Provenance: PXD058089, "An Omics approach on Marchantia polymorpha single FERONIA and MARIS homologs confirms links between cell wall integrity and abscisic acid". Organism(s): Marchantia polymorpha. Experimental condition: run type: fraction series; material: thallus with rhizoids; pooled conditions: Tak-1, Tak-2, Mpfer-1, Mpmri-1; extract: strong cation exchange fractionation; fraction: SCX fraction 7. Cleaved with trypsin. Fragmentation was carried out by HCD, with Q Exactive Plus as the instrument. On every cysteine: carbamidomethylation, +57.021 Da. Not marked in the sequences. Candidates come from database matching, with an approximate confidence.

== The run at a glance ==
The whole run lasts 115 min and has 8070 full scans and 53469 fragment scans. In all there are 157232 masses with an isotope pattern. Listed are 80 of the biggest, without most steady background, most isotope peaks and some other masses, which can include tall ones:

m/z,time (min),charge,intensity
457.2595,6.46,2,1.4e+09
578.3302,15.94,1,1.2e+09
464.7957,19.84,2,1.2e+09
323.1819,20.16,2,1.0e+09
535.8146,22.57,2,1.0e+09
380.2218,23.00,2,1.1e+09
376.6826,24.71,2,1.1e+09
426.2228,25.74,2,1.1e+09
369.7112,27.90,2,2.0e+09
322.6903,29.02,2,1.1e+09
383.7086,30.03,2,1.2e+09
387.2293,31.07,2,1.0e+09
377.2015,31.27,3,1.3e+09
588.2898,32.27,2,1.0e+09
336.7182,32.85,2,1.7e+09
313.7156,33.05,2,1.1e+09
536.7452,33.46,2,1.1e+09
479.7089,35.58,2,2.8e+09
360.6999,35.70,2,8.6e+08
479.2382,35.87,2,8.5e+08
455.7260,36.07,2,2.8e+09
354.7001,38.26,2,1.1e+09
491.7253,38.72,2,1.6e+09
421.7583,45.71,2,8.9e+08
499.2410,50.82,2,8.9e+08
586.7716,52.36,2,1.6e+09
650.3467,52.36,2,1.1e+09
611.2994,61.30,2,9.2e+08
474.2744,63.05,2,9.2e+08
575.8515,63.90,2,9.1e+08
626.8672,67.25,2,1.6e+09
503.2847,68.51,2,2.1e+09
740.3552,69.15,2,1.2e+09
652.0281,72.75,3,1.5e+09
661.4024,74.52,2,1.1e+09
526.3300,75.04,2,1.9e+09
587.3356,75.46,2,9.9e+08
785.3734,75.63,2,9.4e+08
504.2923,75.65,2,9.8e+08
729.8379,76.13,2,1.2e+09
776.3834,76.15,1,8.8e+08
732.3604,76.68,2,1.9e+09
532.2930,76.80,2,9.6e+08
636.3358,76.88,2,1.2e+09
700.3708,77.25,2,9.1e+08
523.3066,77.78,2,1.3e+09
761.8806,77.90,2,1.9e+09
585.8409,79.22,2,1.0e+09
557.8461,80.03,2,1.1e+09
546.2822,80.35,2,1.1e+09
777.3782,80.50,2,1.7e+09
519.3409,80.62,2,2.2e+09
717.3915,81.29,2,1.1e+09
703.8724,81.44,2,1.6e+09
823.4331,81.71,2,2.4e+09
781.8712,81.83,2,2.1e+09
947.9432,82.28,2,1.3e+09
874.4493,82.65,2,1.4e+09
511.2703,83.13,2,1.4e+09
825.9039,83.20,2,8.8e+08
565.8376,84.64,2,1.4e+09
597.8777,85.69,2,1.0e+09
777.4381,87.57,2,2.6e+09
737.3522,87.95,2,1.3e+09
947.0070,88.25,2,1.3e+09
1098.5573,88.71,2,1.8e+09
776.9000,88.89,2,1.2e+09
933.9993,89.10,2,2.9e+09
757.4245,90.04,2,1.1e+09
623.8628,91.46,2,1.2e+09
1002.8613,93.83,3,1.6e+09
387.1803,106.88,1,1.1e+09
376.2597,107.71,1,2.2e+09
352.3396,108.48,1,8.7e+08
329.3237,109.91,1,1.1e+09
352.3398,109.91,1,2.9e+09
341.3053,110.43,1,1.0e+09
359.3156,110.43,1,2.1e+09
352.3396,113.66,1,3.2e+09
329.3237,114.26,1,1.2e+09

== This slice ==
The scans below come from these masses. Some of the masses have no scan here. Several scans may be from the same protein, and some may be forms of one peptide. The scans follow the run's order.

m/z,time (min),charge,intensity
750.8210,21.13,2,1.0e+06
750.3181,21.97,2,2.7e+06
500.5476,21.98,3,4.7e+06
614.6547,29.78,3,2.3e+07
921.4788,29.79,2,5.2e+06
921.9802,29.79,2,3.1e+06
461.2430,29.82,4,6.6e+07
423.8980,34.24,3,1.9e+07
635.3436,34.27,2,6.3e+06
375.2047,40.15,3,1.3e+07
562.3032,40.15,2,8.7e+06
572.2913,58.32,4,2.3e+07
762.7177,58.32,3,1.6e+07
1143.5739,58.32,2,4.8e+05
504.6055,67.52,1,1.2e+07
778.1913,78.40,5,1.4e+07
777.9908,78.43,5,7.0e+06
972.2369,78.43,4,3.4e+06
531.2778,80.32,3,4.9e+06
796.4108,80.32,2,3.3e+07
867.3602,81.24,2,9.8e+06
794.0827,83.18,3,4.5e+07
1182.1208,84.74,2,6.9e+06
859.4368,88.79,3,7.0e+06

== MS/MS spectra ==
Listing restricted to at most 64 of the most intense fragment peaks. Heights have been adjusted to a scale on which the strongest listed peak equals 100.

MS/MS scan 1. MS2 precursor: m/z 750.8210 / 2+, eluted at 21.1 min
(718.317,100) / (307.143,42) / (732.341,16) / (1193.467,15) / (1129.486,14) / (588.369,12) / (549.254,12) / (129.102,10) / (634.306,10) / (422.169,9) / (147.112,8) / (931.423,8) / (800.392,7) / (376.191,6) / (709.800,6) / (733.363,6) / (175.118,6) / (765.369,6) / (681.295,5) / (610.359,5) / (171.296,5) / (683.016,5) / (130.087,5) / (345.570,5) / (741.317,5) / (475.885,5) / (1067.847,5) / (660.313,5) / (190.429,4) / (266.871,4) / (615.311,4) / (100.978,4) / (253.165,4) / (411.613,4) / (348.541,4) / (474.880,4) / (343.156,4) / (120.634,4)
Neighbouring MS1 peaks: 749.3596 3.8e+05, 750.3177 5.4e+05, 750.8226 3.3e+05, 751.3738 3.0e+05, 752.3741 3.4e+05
Ions assigned: 147.112 y1; 307.143 y2; 422.169 y3; 615.311 b5; 800.392 b8; 931.423 b9; 129.102 y1-H2O; 130.087 y1-NH3; 253.165 b2-NH3; 1129.486 b11-CH4SO; 718.317 parent-CH4SO++; 741.317 parent-H2O++
Candidate peptides:
  LRDETGAGMM[+15.9949]DCK selected as M+1: fairly high, 95%
  LRDETGAGM[+15.9949]MDCK selected as M+1: very low, 5%
Protein: Elongation factor Ts, mitochondrial (EFTS, A0A176WAV9)

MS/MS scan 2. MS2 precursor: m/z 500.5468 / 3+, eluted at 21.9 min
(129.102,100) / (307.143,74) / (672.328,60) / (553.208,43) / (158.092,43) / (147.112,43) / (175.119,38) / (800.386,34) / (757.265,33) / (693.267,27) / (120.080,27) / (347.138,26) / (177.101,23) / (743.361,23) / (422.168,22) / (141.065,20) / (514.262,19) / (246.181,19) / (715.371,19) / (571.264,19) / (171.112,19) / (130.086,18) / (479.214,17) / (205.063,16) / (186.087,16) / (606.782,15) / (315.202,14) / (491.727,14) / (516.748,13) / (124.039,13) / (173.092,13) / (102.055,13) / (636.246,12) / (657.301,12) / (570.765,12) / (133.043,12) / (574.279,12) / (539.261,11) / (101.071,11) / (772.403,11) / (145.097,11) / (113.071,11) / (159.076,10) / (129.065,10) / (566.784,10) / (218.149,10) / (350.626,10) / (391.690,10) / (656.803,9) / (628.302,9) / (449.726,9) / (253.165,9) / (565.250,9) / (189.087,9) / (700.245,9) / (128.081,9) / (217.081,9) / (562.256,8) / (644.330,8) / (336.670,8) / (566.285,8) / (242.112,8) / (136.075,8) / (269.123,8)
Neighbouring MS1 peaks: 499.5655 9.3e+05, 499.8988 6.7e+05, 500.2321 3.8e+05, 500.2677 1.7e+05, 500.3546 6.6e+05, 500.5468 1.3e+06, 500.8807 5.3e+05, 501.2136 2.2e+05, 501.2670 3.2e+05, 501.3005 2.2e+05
Ions assigned: 147.112 y1; 307.143 y2; 422.168 y3; 553.208 y4; 700.245 y5; 350.626 y5++; 757.265 y6; 514.262 b4; 672.328 b6; 336.670 b6++; 743.361 b7; 800.386 b8; 129.102 y1-H2O; 130.086 y1-NH3; 636.246 y5-CH4SO; 693.267 y6-CH4SO; 253.165 b2-NH3; 391.690 b8-H2O++; 644.330 a6; 715.371 a7; 479.214 parent-CH4SO+++; 186.087 internal-GAG; 102.055 imm(E); 133.043 imm(C(cam))
Candidate peptides:
  LRDETGAGM[+15.9949]MDCK: fairly high, 85%
  LRDETGAGMM[+15.9949]DCK: very low, 15%
Protein: Elongation factor Ts, mitochondrial (EFTS, A0A176WAV9)

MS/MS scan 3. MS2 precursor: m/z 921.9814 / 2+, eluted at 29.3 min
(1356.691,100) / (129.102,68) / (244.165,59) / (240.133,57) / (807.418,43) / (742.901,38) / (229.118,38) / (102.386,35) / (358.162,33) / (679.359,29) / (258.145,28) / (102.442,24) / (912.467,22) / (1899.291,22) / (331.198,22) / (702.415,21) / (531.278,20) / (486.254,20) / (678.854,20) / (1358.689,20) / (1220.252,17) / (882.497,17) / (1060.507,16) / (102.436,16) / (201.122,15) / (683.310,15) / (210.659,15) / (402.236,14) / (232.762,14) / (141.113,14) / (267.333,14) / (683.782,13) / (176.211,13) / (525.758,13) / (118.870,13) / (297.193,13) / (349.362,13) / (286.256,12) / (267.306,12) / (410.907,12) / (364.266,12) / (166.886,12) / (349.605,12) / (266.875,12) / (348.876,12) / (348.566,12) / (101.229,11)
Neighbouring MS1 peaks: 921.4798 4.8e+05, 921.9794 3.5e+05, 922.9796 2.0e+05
Ions assigned: 244.165 y2; 331.198 y3; 402.236 y4; 531.278 y5; 1060.507 y10; 1356.691 y13; 678.854 y13++; 742.901 y14++; 807.418 y15++; 229.118 b2; 358.162 b3; 486.254 b4; 129.102 y1-H2O; 201.122 a2; 912.467 parent-H2O++; 240.133 internal-EK-H2O; 258.145 internal-EK; 297.193 internal-KPA; 679.359 y13++ isotope
Candidate peptides:
  VEEKPAKVDSVEEASPK selected as M+1: high, 99%
Protein: Elongation factor Ts, mitochondrial (EFTS, A0A176WAV9)

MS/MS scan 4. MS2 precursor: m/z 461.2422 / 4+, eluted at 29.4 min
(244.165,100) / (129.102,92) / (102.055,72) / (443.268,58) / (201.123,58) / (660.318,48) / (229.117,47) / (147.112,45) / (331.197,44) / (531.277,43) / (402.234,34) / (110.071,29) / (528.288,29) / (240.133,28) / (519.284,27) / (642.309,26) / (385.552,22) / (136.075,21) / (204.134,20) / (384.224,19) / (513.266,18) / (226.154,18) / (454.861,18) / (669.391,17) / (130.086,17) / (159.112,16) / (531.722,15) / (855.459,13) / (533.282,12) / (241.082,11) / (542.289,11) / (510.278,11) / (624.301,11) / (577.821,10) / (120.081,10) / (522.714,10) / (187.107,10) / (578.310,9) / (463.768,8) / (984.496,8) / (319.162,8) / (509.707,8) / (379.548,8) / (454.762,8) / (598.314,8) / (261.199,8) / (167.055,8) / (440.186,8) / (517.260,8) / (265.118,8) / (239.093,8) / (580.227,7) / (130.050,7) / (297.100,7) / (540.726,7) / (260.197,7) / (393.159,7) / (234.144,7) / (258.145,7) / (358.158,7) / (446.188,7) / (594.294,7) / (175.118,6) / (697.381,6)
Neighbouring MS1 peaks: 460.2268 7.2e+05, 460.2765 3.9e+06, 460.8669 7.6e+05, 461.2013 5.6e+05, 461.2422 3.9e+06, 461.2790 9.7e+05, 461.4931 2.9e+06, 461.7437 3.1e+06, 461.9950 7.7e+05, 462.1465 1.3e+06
Ions assigned: 147.112 y1; 244.165 y2; 331.197 y3; 402.234 y4; 531.277 y5; 660.318 y6; 229.117 b2; 358.158 b3; 542.289 b10++; 129.102 y1-H2O; 130.086 y1-NH3; 226.154 y2-H2O; 384.224 y4-H2O; 513.266 y5-H2O; 642.309 y6-H2O; 319.162 b6-NH3++; 533.282 b10-H2O++; 201.123 a2; 159.112 internal-SV-CO; 187.107 internal-SV; 240.133 internal-EK-H2O; 258.145 internal-EK; 598.314 internal-PAKVDS; 102.055 imm(E)
Candidate peptides:
  VEEKPAKVDSVEEASPK: high, 99%
Protein: Elongation factor Ts, mitochondrial (EFTS, A0A176WAV9)

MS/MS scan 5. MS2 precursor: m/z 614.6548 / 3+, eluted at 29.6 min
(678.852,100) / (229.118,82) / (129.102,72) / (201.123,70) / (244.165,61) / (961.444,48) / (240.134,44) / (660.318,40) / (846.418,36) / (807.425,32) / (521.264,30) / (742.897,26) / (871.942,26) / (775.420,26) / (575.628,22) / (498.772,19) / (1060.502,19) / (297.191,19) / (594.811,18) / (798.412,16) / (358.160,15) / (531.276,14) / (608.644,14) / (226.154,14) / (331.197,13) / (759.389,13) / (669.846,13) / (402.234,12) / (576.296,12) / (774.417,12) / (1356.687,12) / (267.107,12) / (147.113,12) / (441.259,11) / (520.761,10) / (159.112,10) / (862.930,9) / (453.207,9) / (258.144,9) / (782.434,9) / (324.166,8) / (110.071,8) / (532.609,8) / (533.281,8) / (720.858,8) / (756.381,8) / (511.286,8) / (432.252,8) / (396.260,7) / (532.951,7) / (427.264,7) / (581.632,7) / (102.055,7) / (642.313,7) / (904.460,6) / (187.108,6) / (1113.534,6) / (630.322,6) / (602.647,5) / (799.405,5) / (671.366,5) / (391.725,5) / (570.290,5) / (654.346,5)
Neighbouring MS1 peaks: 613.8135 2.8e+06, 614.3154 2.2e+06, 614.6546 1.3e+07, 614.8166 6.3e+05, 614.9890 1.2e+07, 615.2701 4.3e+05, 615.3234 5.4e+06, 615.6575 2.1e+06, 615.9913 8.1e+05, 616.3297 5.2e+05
The same neutral mass as scan 4, at another charge and at about the same time. Shared peaks include that scan's b2, b3, y1, y2, y3, y4, y5 and y6.
Ions assigned: 147.113 y1; 244.165 y2; 331.197 y3; 402.234 y4; 531.276 y5; 660.318 y6; 759.389 y7; 846.418 y8; 961.444 y9; 1060.502 y10; 594.811 y11++; 630.322 y12++; 1356.687 y13; 678.852 y13++; 742.897 y14++; 807.425 y15++; 871.942 y16++; 581.632 y16+++; 229.118 b2; 358.160 b3; 654.346 b6; 782.434 b7; 391.725 b7++; 441.259 b8++; 498.772 b9++; 720.858 b13++; 756.381 b14++; 129.102 y1-H2O; 226.154 y2-H2O; 642.313 y6-H2O; 669.846 y13-H2O++; 798.412 y15-H2O++; 862.930 y16-H2O++; 432.252 b8-H2O++; 533.281 b10-H2O++; 201.123 a2; 608.644 parent-H2O+++; 159.112 internal-SV-CO; 187.108 internal-SV; 240.134 internal-EK-H2O; 258.144 internal-EK; 297.191 internal-KPA; 396.260 internal-PAKV; 511.286 internal-PAKVD; 102.055 imm(E)
Candidate peptides:
  VEEKPAKVDSVEEASPK: high, 99%
Protein: Elongation factor Ts, mitochondrial (EFTS, A0A176WAV9)

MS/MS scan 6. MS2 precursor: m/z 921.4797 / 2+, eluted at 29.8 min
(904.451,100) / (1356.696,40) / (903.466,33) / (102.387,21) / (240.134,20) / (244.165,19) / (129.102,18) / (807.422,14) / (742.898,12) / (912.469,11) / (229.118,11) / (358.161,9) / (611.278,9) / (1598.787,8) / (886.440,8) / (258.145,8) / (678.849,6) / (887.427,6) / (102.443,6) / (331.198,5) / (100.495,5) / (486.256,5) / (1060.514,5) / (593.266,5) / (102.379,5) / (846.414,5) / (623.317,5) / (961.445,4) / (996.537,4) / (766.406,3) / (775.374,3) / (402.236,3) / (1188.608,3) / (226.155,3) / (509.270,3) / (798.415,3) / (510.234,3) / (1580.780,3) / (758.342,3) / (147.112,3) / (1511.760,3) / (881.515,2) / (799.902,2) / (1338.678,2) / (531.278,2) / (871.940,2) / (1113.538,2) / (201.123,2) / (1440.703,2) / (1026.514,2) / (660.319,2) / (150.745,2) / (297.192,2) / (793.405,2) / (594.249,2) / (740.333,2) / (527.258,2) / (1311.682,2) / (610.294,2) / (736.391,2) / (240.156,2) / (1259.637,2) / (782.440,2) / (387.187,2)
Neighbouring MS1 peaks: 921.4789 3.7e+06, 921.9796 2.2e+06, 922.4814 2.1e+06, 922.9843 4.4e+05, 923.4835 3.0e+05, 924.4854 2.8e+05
The same neutral mass as scan 5, at another charge and at about the same time. The peaks in common include scan 5's y8, y9, y10, y13, y13++, y14++, y15++ and y16++.
Ions assigned: 147.112 y1; 244.165 y2; 331.198 y3; 402.236 y4; 531.278 y5; 660.319 y6; 846.414 y8; 961.445 y9; 1060.514 y10; 1188.608 y11; 1259.637 y12; 1356.696 y13; 678.849 y13++; 742.898 y14++; 807.422 y15++; 871.940 y16++; 229.118 b2; 358.161 b3; 486.256 b4; 782.440 b7; 881.515 b8; 996.537 b9; 1311.682 b12; 1440.703 b13; 1511.760 b14; 1598.787 b15; 799.902 b15++; 129.102 y1-H2O; 226.155 y2-H2O; 1338.678 y13-H2O; 798.415 y15-H2O++; 1580.780 b15-H2O; 201.123 a2; 912.469 parent-H2O++; 240.134 internal-EK-H2O; 258.145 internal-EK; 297.192 internal-KPA; 387.187 internal-EEK
Candidate peptides:
  VEEKPAKVDSVEEASPK: high, 99%
Protein: Elongation factor Ts, mitochondrial (EFTS, A0A176WAV9)

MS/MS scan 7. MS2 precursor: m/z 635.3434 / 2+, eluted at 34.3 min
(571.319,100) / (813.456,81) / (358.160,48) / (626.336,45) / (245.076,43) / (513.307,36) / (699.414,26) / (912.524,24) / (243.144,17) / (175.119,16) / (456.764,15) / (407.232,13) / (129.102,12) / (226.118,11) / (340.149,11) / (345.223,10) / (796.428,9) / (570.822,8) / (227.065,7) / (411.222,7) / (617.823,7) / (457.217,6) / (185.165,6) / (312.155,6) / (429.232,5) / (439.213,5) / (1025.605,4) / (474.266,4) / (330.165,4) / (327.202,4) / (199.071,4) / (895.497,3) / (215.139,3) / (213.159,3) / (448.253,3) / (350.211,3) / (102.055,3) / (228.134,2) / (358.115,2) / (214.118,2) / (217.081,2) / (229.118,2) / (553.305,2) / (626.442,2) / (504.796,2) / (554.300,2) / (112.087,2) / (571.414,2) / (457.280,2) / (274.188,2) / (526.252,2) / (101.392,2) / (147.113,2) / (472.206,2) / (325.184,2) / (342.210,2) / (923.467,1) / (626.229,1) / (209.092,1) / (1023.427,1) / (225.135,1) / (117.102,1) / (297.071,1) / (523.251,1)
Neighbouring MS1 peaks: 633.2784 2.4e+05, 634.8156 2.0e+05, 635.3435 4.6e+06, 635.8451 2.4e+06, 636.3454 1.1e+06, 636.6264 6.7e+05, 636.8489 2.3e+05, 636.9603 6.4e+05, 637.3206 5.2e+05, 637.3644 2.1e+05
Ions assigned: 175.119 y1; 274.188 y2; 345.223 y3; 474.266 y4; 571.319 y5; 699.414 y6; 350.211 y6++; 813.456 y7; 407.232 y7++; 912.524 y8; 456.764 y8++; 1025.605 y9; 513.307 y9++; 570.822 y10++; 245.076 b2; 358.160 b3; 553.305 y5-H2O; 895.497 y8-NH3; 448.253 y8-NH3++; 504.796 y9-NH3++; 227.065 b2-H2O; 340.149 b3-H2O; 439.213 b4-H2O; 102.055 a1; 217.081 a2; 330.165 a3; 626.336 parent-H2O++; 185.165 internal-LV-CO; 213.159 internal-LV; 214.118 internal-VN; 229.118 internal-DL; 243.144 internal-NK; 327.202 internal-LVN; 112.087 imm(R-NH3)
Candidate peptides:
  EDLVNKPEAVR: high, 99%
Protein: Elongation factor Ts, mitochondrial (EFTS, A0A176WAV9)

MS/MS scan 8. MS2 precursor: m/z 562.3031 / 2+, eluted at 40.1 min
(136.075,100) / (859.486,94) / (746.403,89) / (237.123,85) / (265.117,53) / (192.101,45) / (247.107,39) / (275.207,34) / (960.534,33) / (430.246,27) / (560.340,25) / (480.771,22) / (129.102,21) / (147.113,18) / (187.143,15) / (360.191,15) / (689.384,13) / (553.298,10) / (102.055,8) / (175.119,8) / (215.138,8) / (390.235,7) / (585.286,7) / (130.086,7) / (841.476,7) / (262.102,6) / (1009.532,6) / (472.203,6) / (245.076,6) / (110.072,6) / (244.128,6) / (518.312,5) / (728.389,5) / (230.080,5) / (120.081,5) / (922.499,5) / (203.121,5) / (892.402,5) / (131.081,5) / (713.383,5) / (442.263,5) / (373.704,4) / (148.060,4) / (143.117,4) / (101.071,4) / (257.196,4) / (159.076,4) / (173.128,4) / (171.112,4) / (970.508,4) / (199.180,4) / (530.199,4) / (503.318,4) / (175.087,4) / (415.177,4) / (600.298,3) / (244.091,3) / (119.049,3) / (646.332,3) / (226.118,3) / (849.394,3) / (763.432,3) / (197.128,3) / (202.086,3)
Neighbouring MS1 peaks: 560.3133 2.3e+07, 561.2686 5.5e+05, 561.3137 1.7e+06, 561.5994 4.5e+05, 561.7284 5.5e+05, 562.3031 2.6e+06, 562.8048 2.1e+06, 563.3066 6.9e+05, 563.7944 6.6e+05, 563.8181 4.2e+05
Ions assigned: 147.113 y1; 275.207 y2; 390.235 y3; 503.318 y4; 560.340 y5; 689.384 y6; 746.403 y7; 373.704 y7++; 859.486 y8; 430.246 y8++; 960.534 y9; 480.771 y9++; 265.117 b2; 849.394 b8; 129.102 y1-H2O; 130.086 y1-NH3; 257.196 y2-H2O; 728.389 y7-H2O; 841.476 y8-H2O; 247.107 b2-H2O; 360.191 b3-H2O; 237.123 a2; 553.298 parent-H2O++; 143.117 internal-LG-CO; 171.112 internal-LG; 187.143 internal-TL-CO; 197.128 internal-TL-H2O; 215.138 internal-TL; 244.091 internal-GEG; 244.128 internal-DK; 102.055 imm(E); 136.075 imm(Y)
Candidate peptides:
  YTLGEGLDKK: high, 99%
Protein: Elongation factor Ts, mitochondrial (EFTS, A0A176WAV9)

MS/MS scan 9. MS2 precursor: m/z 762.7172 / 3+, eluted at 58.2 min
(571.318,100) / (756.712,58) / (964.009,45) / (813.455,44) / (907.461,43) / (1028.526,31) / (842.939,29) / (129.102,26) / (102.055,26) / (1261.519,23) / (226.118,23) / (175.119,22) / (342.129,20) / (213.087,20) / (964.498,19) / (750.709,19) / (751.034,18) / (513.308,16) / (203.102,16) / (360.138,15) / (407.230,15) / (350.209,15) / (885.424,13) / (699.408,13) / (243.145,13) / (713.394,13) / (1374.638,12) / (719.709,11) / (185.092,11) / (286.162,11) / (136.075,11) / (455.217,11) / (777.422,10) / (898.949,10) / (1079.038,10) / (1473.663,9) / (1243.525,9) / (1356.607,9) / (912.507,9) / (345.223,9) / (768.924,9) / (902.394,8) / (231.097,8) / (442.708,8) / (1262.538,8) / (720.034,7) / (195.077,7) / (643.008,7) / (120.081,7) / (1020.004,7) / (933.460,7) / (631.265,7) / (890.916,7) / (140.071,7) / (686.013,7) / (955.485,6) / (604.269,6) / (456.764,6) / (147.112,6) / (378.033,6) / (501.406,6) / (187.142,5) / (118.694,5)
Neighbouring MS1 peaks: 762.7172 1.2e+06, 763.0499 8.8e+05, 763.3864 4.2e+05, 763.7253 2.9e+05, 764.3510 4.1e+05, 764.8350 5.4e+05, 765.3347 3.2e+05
Compared with scan 7, the neutral mass is about 1016.46 Da heavier. Recurring here: scan 7's y3, y5, y6, y6++, y7, y7++, y8++ and y9++. Moved by the same mass, divided by the ion's charge: that scan's b2 to 1261.519 (b10 here), y10++ to 1079.038 (y18++ here).
Ions assigned: 175.119 y1; 345.223 y3; 571.318 y5; 286.162 y5++; 699.408 y6; 350.209 y6++; 813.455 y7; 407.230 y7++; 456.764 y8++; 513.308 y9++; 713.394 y12++; 777.422 y13++; 842.939 y14++; 907.461 y15++; 964.009 y16++; 643.008 y16+++; 1028.526 y17++; 1079.038 y18++; 231.097 b2; 360.138 b3; 1261.519 b10; 631.265 b10++; 1473.663 b12; 898.949 y15-NH3++; 955.485 y16-NH3++; 1020.004 y17-NH3++; 213.087 b2-H2O; 342.129 b3-H2O; 455.217 b4-H2O; 1243.525 b10-H2O; 1356.607 b11-H2O; 102.055 a1; 203.102 a2; 756.712 parent-H2O+++; 243.145 internal-NK
Candidate peptides:
  ETELEMQREDLVNKPEAVR: high, 99%
Protein: Elongation factor Ts, mitochondrial (EFTS, A0A176WAV9)

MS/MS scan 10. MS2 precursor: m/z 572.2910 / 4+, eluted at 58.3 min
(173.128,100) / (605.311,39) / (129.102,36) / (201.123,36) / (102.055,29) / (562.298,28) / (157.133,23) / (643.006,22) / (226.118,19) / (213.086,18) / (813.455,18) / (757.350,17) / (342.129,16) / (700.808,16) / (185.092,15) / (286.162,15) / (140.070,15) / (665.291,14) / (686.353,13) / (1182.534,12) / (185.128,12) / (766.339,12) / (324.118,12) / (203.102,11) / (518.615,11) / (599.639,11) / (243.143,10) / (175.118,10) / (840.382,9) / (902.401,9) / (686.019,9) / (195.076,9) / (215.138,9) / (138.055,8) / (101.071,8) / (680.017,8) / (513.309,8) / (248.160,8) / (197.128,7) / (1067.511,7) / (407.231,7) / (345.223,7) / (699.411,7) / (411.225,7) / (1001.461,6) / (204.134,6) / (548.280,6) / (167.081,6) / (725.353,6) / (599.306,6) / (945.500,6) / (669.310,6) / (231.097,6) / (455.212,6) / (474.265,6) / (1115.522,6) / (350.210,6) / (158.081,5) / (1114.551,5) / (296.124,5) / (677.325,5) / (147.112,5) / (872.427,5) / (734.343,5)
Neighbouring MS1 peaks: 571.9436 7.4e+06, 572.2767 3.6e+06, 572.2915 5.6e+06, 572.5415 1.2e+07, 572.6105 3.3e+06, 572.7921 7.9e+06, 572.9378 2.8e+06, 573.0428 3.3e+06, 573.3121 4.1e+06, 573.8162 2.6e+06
The same neutral mass as scan 9, in a different charge state and at about the same time. The peaks in common include that scan's y3, y5++, y6, y6++, y7, y7++, y9++ and y16+++.
Ions assigned: 175.118 y1; 345.223 y3; 474.265 y4; 286.162 y5++; 699.411 y6; 350.210 y6++; 813.455 y7; 407.231 y7++; 513.309 y9++; 518.615 y13+++; 562.298 y14+++; 605.311 y15+++; 643.006 y16+++; 686.019 y17+++; 231.097 b2; 213.086 b2-H2O; 342.129 b3-H2O; 455.212 b4-H2O; 102.055 a1; 203.102 a2; 101.071 imm(Q); 686.353 y17+++ isotope
Candidate peptides:
  ETELEMQREDLVNKPEAVR: high, 99%
Protein: Elongation factor Ts, mitochondrial (EFTS, A0A176WAV9)

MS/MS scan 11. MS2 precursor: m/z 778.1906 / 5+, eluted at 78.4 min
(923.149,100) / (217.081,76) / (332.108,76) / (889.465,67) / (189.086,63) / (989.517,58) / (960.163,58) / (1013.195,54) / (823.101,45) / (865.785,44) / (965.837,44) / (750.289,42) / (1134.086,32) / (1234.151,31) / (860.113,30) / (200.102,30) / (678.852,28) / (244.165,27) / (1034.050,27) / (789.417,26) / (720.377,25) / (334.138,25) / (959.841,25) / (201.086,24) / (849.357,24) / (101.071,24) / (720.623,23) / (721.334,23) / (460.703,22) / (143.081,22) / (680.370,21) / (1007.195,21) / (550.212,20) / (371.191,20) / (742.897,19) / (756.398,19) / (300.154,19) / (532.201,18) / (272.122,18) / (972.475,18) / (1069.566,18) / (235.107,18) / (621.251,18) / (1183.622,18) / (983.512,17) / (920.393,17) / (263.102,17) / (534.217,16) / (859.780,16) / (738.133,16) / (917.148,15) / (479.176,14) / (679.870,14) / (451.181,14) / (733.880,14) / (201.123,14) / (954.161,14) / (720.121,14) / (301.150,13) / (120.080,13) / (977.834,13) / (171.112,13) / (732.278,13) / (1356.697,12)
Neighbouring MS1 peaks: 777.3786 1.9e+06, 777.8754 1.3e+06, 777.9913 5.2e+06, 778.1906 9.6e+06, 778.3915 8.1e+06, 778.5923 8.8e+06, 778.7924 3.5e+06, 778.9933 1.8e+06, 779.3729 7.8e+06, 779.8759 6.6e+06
Ions assigned: 244.165 y2; 1356.697 y13; 678.852 y13++; 742.897 y14++; 1034.050 y19++; 1069.566 y20++; 1134.086 y21++; 756.398 y21+++; 1183.622 y22++; 789.417 y22+++; 1234.151 y23++; 823.101 y23+++; 865.785 y24+++; 889.465 y25+++; 923.149 y26+++; 965.837 y27+++; 989.517 y28+++; 1013.195 y29+++; 217.081 b2; 332.108 b3; 479.176 b4; 550.212 b5; 621.251 b6; 750.289 b7; 849.357 b8; 920.393 b9; 371.191 y7-H2O++; 532.201 b5-H2O; 732.278 b7-H2O; 189.086 a2; 451.181 a4; 143.081 internal-AA; 171.112 internal-VA; 200.102 internal-AQ; 201.086 internal-AE; 201.123 internal-TV; 235.107 internal-DF-CO; 263.102 internal-DF; 272.122 internal-AAE; 300.154 internal-AEV; 301.150 internal-AQT; 334.138 internal-DFA; 101.071 imm(Q); 120.080 imm(F)
Candidate peptides:
  SEDFAAEVAAQTAQTVEAPKVEEKPAKVDSVEEASPK selected as M+1: fairly high, 95%
Protein: Elongation factor Ts, mitochondrial (EFTS, A0A176WAV9)

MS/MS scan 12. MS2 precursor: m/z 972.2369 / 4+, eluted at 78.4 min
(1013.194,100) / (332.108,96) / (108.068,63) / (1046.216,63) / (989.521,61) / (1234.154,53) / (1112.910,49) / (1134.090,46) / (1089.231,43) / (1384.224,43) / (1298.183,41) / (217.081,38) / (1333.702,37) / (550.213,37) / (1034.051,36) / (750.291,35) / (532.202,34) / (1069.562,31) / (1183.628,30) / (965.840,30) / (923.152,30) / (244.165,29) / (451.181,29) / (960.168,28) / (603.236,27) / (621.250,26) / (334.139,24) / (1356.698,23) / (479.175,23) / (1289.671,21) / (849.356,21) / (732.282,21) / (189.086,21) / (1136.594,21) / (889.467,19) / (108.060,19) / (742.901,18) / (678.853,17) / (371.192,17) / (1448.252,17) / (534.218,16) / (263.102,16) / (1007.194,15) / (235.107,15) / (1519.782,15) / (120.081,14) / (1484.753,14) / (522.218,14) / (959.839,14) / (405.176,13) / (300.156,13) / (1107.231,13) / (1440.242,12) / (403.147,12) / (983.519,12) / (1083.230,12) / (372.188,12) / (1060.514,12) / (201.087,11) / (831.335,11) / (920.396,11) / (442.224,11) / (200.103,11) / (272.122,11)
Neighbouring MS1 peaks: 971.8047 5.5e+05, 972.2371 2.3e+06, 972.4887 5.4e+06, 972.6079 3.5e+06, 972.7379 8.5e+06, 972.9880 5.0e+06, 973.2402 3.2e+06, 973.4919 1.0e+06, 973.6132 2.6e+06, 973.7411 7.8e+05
Relative to scan 6, the neutral mass is about 2043.97 Da heavier. Recurring here: scan 6's y2, y10, y13, y13++ and y14++.
Ions assigned: 244.165 y2; 1060.514 y10; 1356.698 y13; 678.853 y13++; 742.901 y14++; 1034.051 y19++; 1069.562 y20++; 1134.090 y21++; 1183.628 y22++; 1234.154 y23++; 1298.183 y24++; 1333.702 y25++; 889.467 y25+++; 1384.224 y26++; 923.152 y26+++; 1448.252 y27++; 965.840 y27+++; 989.521 y28+++; 1013.194 y29+++; 1046.216 y30+++; 1089.231 y31+++; 1112.910 y32+++; 1136.594 y33+++; 217.081 b2; 332.108 b3; 479.175 b4; 550.213 b5; 621.250 b6; 750.291 b7; 849.356 b8; 920.396 b9; 371.192 y7-H2O++; 1289.671 y24-NH3++; 532.202 b5-H2O; 603.236 b6-H2O; 732.282 b7-H2O; 189.086 a2; 451.181 a4; 522.218 a5; 200.103 internal-AQ; 201.087 internal-AE; 235.107 internal-DF-CO; 263.102 internal-DF; 272.122 internal-AAE; 300.156 internal-AEV; 334.139 internal-DFA; 372.188 internal-AAQT; 405.176 internal-DFAA; 120.081 imm(F)
Candidate peptides:
  SEDFAAEVAAQTAQTVEAPKVEEKPAKVDSVEEASPK: high, 99%
Protein: Elongation factor Ts, mitochondrial (EFTS, A0A176WAV9)

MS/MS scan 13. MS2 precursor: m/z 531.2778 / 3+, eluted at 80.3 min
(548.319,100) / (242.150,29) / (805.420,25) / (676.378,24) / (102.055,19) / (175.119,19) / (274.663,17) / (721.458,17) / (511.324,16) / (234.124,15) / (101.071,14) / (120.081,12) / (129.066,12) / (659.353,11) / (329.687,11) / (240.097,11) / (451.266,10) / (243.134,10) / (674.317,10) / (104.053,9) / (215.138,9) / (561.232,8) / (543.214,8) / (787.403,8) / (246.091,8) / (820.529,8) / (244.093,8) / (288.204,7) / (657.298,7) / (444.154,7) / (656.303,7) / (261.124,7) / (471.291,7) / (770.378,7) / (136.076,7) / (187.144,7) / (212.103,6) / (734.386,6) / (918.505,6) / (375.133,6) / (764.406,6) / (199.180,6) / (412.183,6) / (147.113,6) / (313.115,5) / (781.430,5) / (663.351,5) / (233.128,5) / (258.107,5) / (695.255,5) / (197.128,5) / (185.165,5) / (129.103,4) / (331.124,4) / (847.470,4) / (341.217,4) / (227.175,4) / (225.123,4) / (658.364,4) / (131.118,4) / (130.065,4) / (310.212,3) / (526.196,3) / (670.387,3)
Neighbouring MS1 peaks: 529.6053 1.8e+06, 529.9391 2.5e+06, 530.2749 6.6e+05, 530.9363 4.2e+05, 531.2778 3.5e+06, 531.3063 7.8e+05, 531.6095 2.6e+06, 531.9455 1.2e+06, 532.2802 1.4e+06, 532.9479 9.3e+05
Ions assigned: 175.119 y1; 288.204 y2; 451.266 y3; 548.319 y4; 274.663 y4++; 676.378 y5; 805.420 y6; 918.505 y7; 246.091 b2; 375.133 b3; 561.232 b5; 674.317 b6; 787.403 b7; 659.353 y5-NH3; 444.154 b4-H2O; 656.303 b6-H2O; 657.298 b6-NH3; 770.378 b7-NH3; 199.180 internal-LL-CO; 215.138 internal-LE-CO; 225.123 internal-LE-H2O; 227.175 internal-LL; 233.128 internal-PY-CO; 240.097 internal-EQ-H2O; 243.134 internal-LE; 244.093 internal-NE; 258.107 internal-EQ; 261.124 internal-PY; 313.115 internal-NES-H2O; 331.124 internal-NES; 101.071 imm(Q); 102.055 imm(E); 104.053 imm(M); 136.076 imm(Y)
Candidate peptides:
  MNESVLLEQPYIR: high, 99%
Protein: Elongation factor Ts, mitochondrial (EFTS, A0A176WAV9)

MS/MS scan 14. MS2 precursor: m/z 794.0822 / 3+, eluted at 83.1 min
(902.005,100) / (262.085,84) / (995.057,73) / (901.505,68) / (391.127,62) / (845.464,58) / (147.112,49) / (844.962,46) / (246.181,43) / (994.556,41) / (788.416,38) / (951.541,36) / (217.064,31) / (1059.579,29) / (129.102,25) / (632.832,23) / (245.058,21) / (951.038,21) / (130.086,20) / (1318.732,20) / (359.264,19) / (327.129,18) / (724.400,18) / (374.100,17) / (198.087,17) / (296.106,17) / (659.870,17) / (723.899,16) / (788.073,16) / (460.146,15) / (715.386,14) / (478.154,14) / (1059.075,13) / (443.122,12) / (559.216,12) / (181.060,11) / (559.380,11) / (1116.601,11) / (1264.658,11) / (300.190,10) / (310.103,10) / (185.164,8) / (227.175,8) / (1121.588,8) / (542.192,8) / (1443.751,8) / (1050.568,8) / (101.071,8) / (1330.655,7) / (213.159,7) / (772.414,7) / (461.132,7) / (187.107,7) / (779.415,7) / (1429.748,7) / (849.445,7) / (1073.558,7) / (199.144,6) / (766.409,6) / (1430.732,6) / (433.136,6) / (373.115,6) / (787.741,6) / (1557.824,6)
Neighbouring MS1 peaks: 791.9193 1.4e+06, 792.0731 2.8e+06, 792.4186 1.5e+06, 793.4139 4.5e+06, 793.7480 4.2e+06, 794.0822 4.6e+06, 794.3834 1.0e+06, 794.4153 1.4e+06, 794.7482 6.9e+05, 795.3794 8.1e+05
Ions assigned: 147.112 y1; 246.181 y2; 359.264 y3; 559.380 y5; 1318.732 y11; 659.870 y11++; 723.899 y12++; 788.416 y13++; 844.962 y14++; 901.505 y15++; 951.038 y16++; 994.556 y17++; 1059.075 y18++; 262.085 b2; 391.127 b3; 478.154 b4; 129.102 y1-H2O; 130.086 y1-NH3; 772.414 y7-NH3; 715.386 y12-NH3++; 1557.824 y13-H2O; 779.415 y13-H2O++; 1050.568 y18-NH3++; 198.087 b2-CH4SO; 245.058 b2-NH3; 327.129 b3-CH4SO; 373.115 b3-H2O; 374.100 b3-NH3; 460.146 b4-H2O; 461.132 b4-NH3; 559.216 b5-H2O; 787.741 parent-NH3+++; 185.164 internal-VL-CO; 187.107 internal-SV; 213.159 internal-VL; 227.175 internal-LL; 300.190 internal-SVL; 101.071 imm(Q); 724.400 y12++ isotope; 788.073 parent-NH3+++ isotope; 845.464 y14++ isotope; 902.005 y15++ isotope; 951.541 y16++ isotope; 995.057 y17++ isotope; 1059.579 y18++ isotope
Candidate peptides:
  M[+15.9949]NESVLLEQPYIRDDSILVK selected as M+2: high, 99%
Protein: Elongation factor Ts, mitochondrial (EFTS, A0A176WAV9)

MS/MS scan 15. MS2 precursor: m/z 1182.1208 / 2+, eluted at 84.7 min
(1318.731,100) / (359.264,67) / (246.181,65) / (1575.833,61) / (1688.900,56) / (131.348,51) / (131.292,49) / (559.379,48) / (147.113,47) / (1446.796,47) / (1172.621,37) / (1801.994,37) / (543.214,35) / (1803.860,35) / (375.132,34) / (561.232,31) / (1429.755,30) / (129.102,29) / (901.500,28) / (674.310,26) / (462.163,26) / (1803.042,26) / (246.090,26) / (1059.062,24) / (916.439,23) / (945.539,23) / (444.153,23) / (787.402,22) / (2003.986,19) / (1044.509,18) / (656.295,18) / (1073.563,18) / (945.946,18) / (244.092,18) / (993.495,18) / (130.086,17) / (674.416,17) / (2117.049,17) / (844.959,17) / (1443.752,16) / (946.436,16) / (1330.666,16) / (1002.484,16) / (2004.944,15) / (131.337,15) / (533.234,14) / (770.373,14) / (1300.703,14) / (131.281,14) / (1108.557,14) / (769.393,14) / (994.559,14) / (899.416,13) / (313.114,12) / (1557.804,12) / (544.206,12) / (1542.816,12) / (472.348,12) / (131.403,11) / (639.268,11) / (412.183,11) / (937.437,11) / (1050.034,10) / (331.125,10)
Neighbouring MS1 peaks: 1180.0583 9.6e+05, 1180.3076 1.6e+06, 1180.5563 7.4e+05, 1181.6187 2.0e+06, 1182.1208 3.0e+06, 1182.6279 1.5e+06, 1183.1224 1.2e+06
Ions assigned: 147.113 y1; 246.181 y2; 359.264 y3; 472.348 y4; 559.379 y5; 674.416 y6; 945.539 y8; 1318.731 y11; 1446.796 y12; 1575.833 y13; 1688.900 y14; 844.959 y14++; 1801.994 y15; 901.500 y15++; 994.559 y17++; 1059.062 y18++; 246.090 b2; 375.132 b3; 462.163 b4; 561.232 b5; 674.310 b6; 787.402 b7; 916.439 b8; 1044.509 b9; 1803.860 b15; 945.946 b16++; 2003.986 b17; 1002.484 b17++; 2117.049 b18; 1108.557 b19++; 129.102 y1-H2O; 130.086 y1-NH3; 1300.703 y11-H2O; 1429.755 y12-NH3; 1557.804 y13-H2O; 444.153 b4-H2O; 543.214 b5-H2O; 544.206 b5-NH3; 656.295 b6-H2O; 769.393 b7-H2O; 770.373 b7-NH3; 899.416 b8-NH3; 937.437 b16-NH3++; 993.495 b17-H2O++; 1050.034 b18-H2O++; 533.234 a5; 1172.621 parent-H2O++; 244.092 internal-NE; 313.114 internal-NES-H2O; 331.125 internal-NES
Candidate peptides:
  MNESVLLEQPYIRDDSILVK selected as M+1: high, 99%
Protein: Elongation factor Ts, mitochondrial (EFTS, A0A176WAV9)

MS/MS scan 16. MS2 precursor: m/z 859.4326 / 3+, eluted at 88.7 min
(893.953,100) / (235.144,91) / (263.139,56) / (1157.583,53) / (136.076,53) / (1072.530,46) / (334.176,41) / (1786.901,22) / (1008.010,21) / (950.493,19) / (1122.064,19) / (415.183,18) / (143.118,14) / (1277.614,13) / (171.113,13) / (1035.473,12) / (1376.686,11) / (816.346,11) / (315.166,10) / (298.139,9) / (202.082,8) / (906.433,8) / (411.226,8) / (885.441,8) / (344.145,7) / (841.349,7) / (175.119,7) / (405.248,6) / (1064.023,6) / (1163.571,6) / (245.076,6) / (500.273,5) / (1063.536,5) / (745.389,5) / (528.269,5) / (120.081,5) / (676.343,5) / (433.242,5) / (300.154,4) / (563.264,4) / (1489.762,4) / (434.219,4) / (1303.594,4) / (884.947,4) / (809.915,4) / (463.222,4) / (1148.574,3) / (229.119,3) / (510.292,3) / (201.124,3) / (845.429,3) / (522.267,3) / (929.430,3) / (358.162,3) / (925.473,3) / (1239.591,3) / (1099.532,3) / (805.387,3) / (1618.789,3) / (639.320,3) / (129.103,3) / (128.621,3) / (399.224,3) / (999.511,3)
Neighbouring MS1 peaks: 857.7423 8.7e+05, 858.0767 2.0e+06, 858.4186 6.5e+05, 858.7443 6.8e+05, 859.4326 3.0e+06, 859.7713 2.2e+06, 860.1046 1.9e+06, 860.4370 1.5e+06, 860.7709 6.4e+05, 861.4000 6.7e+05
Ions assigned: 175.119 y1; 434.219 y3; 563.264 y4; 676.343 y5; 805.387 y6; 906.433 y7; 1035.473 y8; 1163.571 y9; 1277.614 y10; 1376.686 y11; 1489.762 y12; 745.389 y12++; 809.915 y13++; 845.429 y14++; 1786.901 y15; 893.953 y15++; 950.493 y16++; 1008.010 y17++; 1072.530 y18++; 1122.064 y19++; 1157.583 y20++; 263.139 b2; 334.176 b3; 433.242 b4; 884.947 y15-H2O++; 885.441 y15-NH3++; 1064.023 y18-NH3++; 1148.574 y20-H2O++; 1063.536 b19-NH3++; 235.144 a2; 405.248 a4; 143.118 internal-VA-CO; 171.113 internal-VA; 201.124 internal-VE-CO; 229.119 internal-VE; 245.076 internal-ED; 298.139 internal-PAE; 300.154 internal-AVE; 344.145 internal-VED; 358.162 internal-EDI; 399.224 internal-VAVE; 411.226 internal-IPAE; 415.183 internal-AVED; 510.292 internal-PAEIV; 136.076 imm(Y)
Candidate peptides:
  YVAVEDIPAEIVNKETELEMQR: high, 99%
Protein: Elongation factor Ts, mitochondrial (EFTS, A0A176WAV9)

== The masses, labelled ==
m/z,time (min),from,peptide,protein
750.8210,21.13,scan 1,LRDETGAGMM[+15.9949]DCK selected as M+1 (site uncertain),EFTS
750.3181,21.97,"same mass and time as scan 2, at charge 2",LRDETGAGM[+15.9949]MDCK (site uncertain),EFTS
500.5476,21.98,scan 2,LRDETGAGM[+15.9949]MDCK (site uncertain),EFTS
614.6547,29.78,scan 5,VEEKPAKVDSVEEASPK,EFTS
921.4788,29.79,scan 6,VEEKPAKVDSVEEASPK,EFTS
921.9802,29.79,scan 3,VEEKPAKVDSVEEASPK selected as M+1,EFTS
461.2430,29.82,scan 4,VEEKPAKVDSVEEASPK,EFTS
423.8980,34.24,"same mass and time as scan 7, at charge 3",EDLVNKPEAVR,EFTS
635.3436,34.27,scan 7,EDLVNKPEAVR,EFTS
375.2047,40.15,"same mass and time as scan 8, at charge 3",YTLGEGLDKK,EFTS
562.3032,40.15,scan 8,YTLGEGLDKK,EFTS
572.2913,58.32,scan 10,ETELEMQREDLVNKPEAVR,EFTS
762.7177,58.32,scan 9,ETELEMQREDLVNKPEAVR,EFTS
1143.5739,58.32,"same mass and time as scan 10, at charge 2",ETELEMQREDLVNKPEAVR,EFTS
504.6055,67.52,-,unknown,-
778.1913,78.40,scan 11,SEDFAAEVAAQTAQTVEAPKVEEKPAKVDSVEEASPK selected as M+1,EFTS
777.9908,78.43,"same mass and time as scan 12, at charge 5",SEDFAAEVAAQTAQTVEAPKVEEKPAKVDSVEEASPK,EFTS
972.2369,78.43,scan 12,SEDFAAEVAAQTAQTVEAPKVEEKPAKVDSVEEASPK,EFTS
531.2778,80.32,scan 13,MNESVLLEQPYIR,EFTS
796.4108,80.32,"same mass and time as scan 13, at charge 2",MNESVLLEQPYIR,EFTS
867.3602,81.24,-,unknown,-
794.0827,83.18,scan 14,M[+15.9949]NESVLLEQPYIRDDSILVK selected as M+2,EFTS
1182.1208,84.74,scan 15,MNESVLLEQPYIRDDSILVK selected as M+1,EFTS
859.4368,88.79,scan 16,YVAVEDIPAEIVNKETELEMQR,EFTS

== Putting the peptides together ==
- Scans 1, 2, 3, 4, 5, 6, 7, 8, 9, 10, 11, 12, 13, 14, 15 and 16: 9 peptides of Elongation factor Ts, mitochondrial (EFTS, A0A176WAV9). These scans cover residues 996-1008, 1093-1125, 1137-1156 and 1178-1224 of its 1456 residues.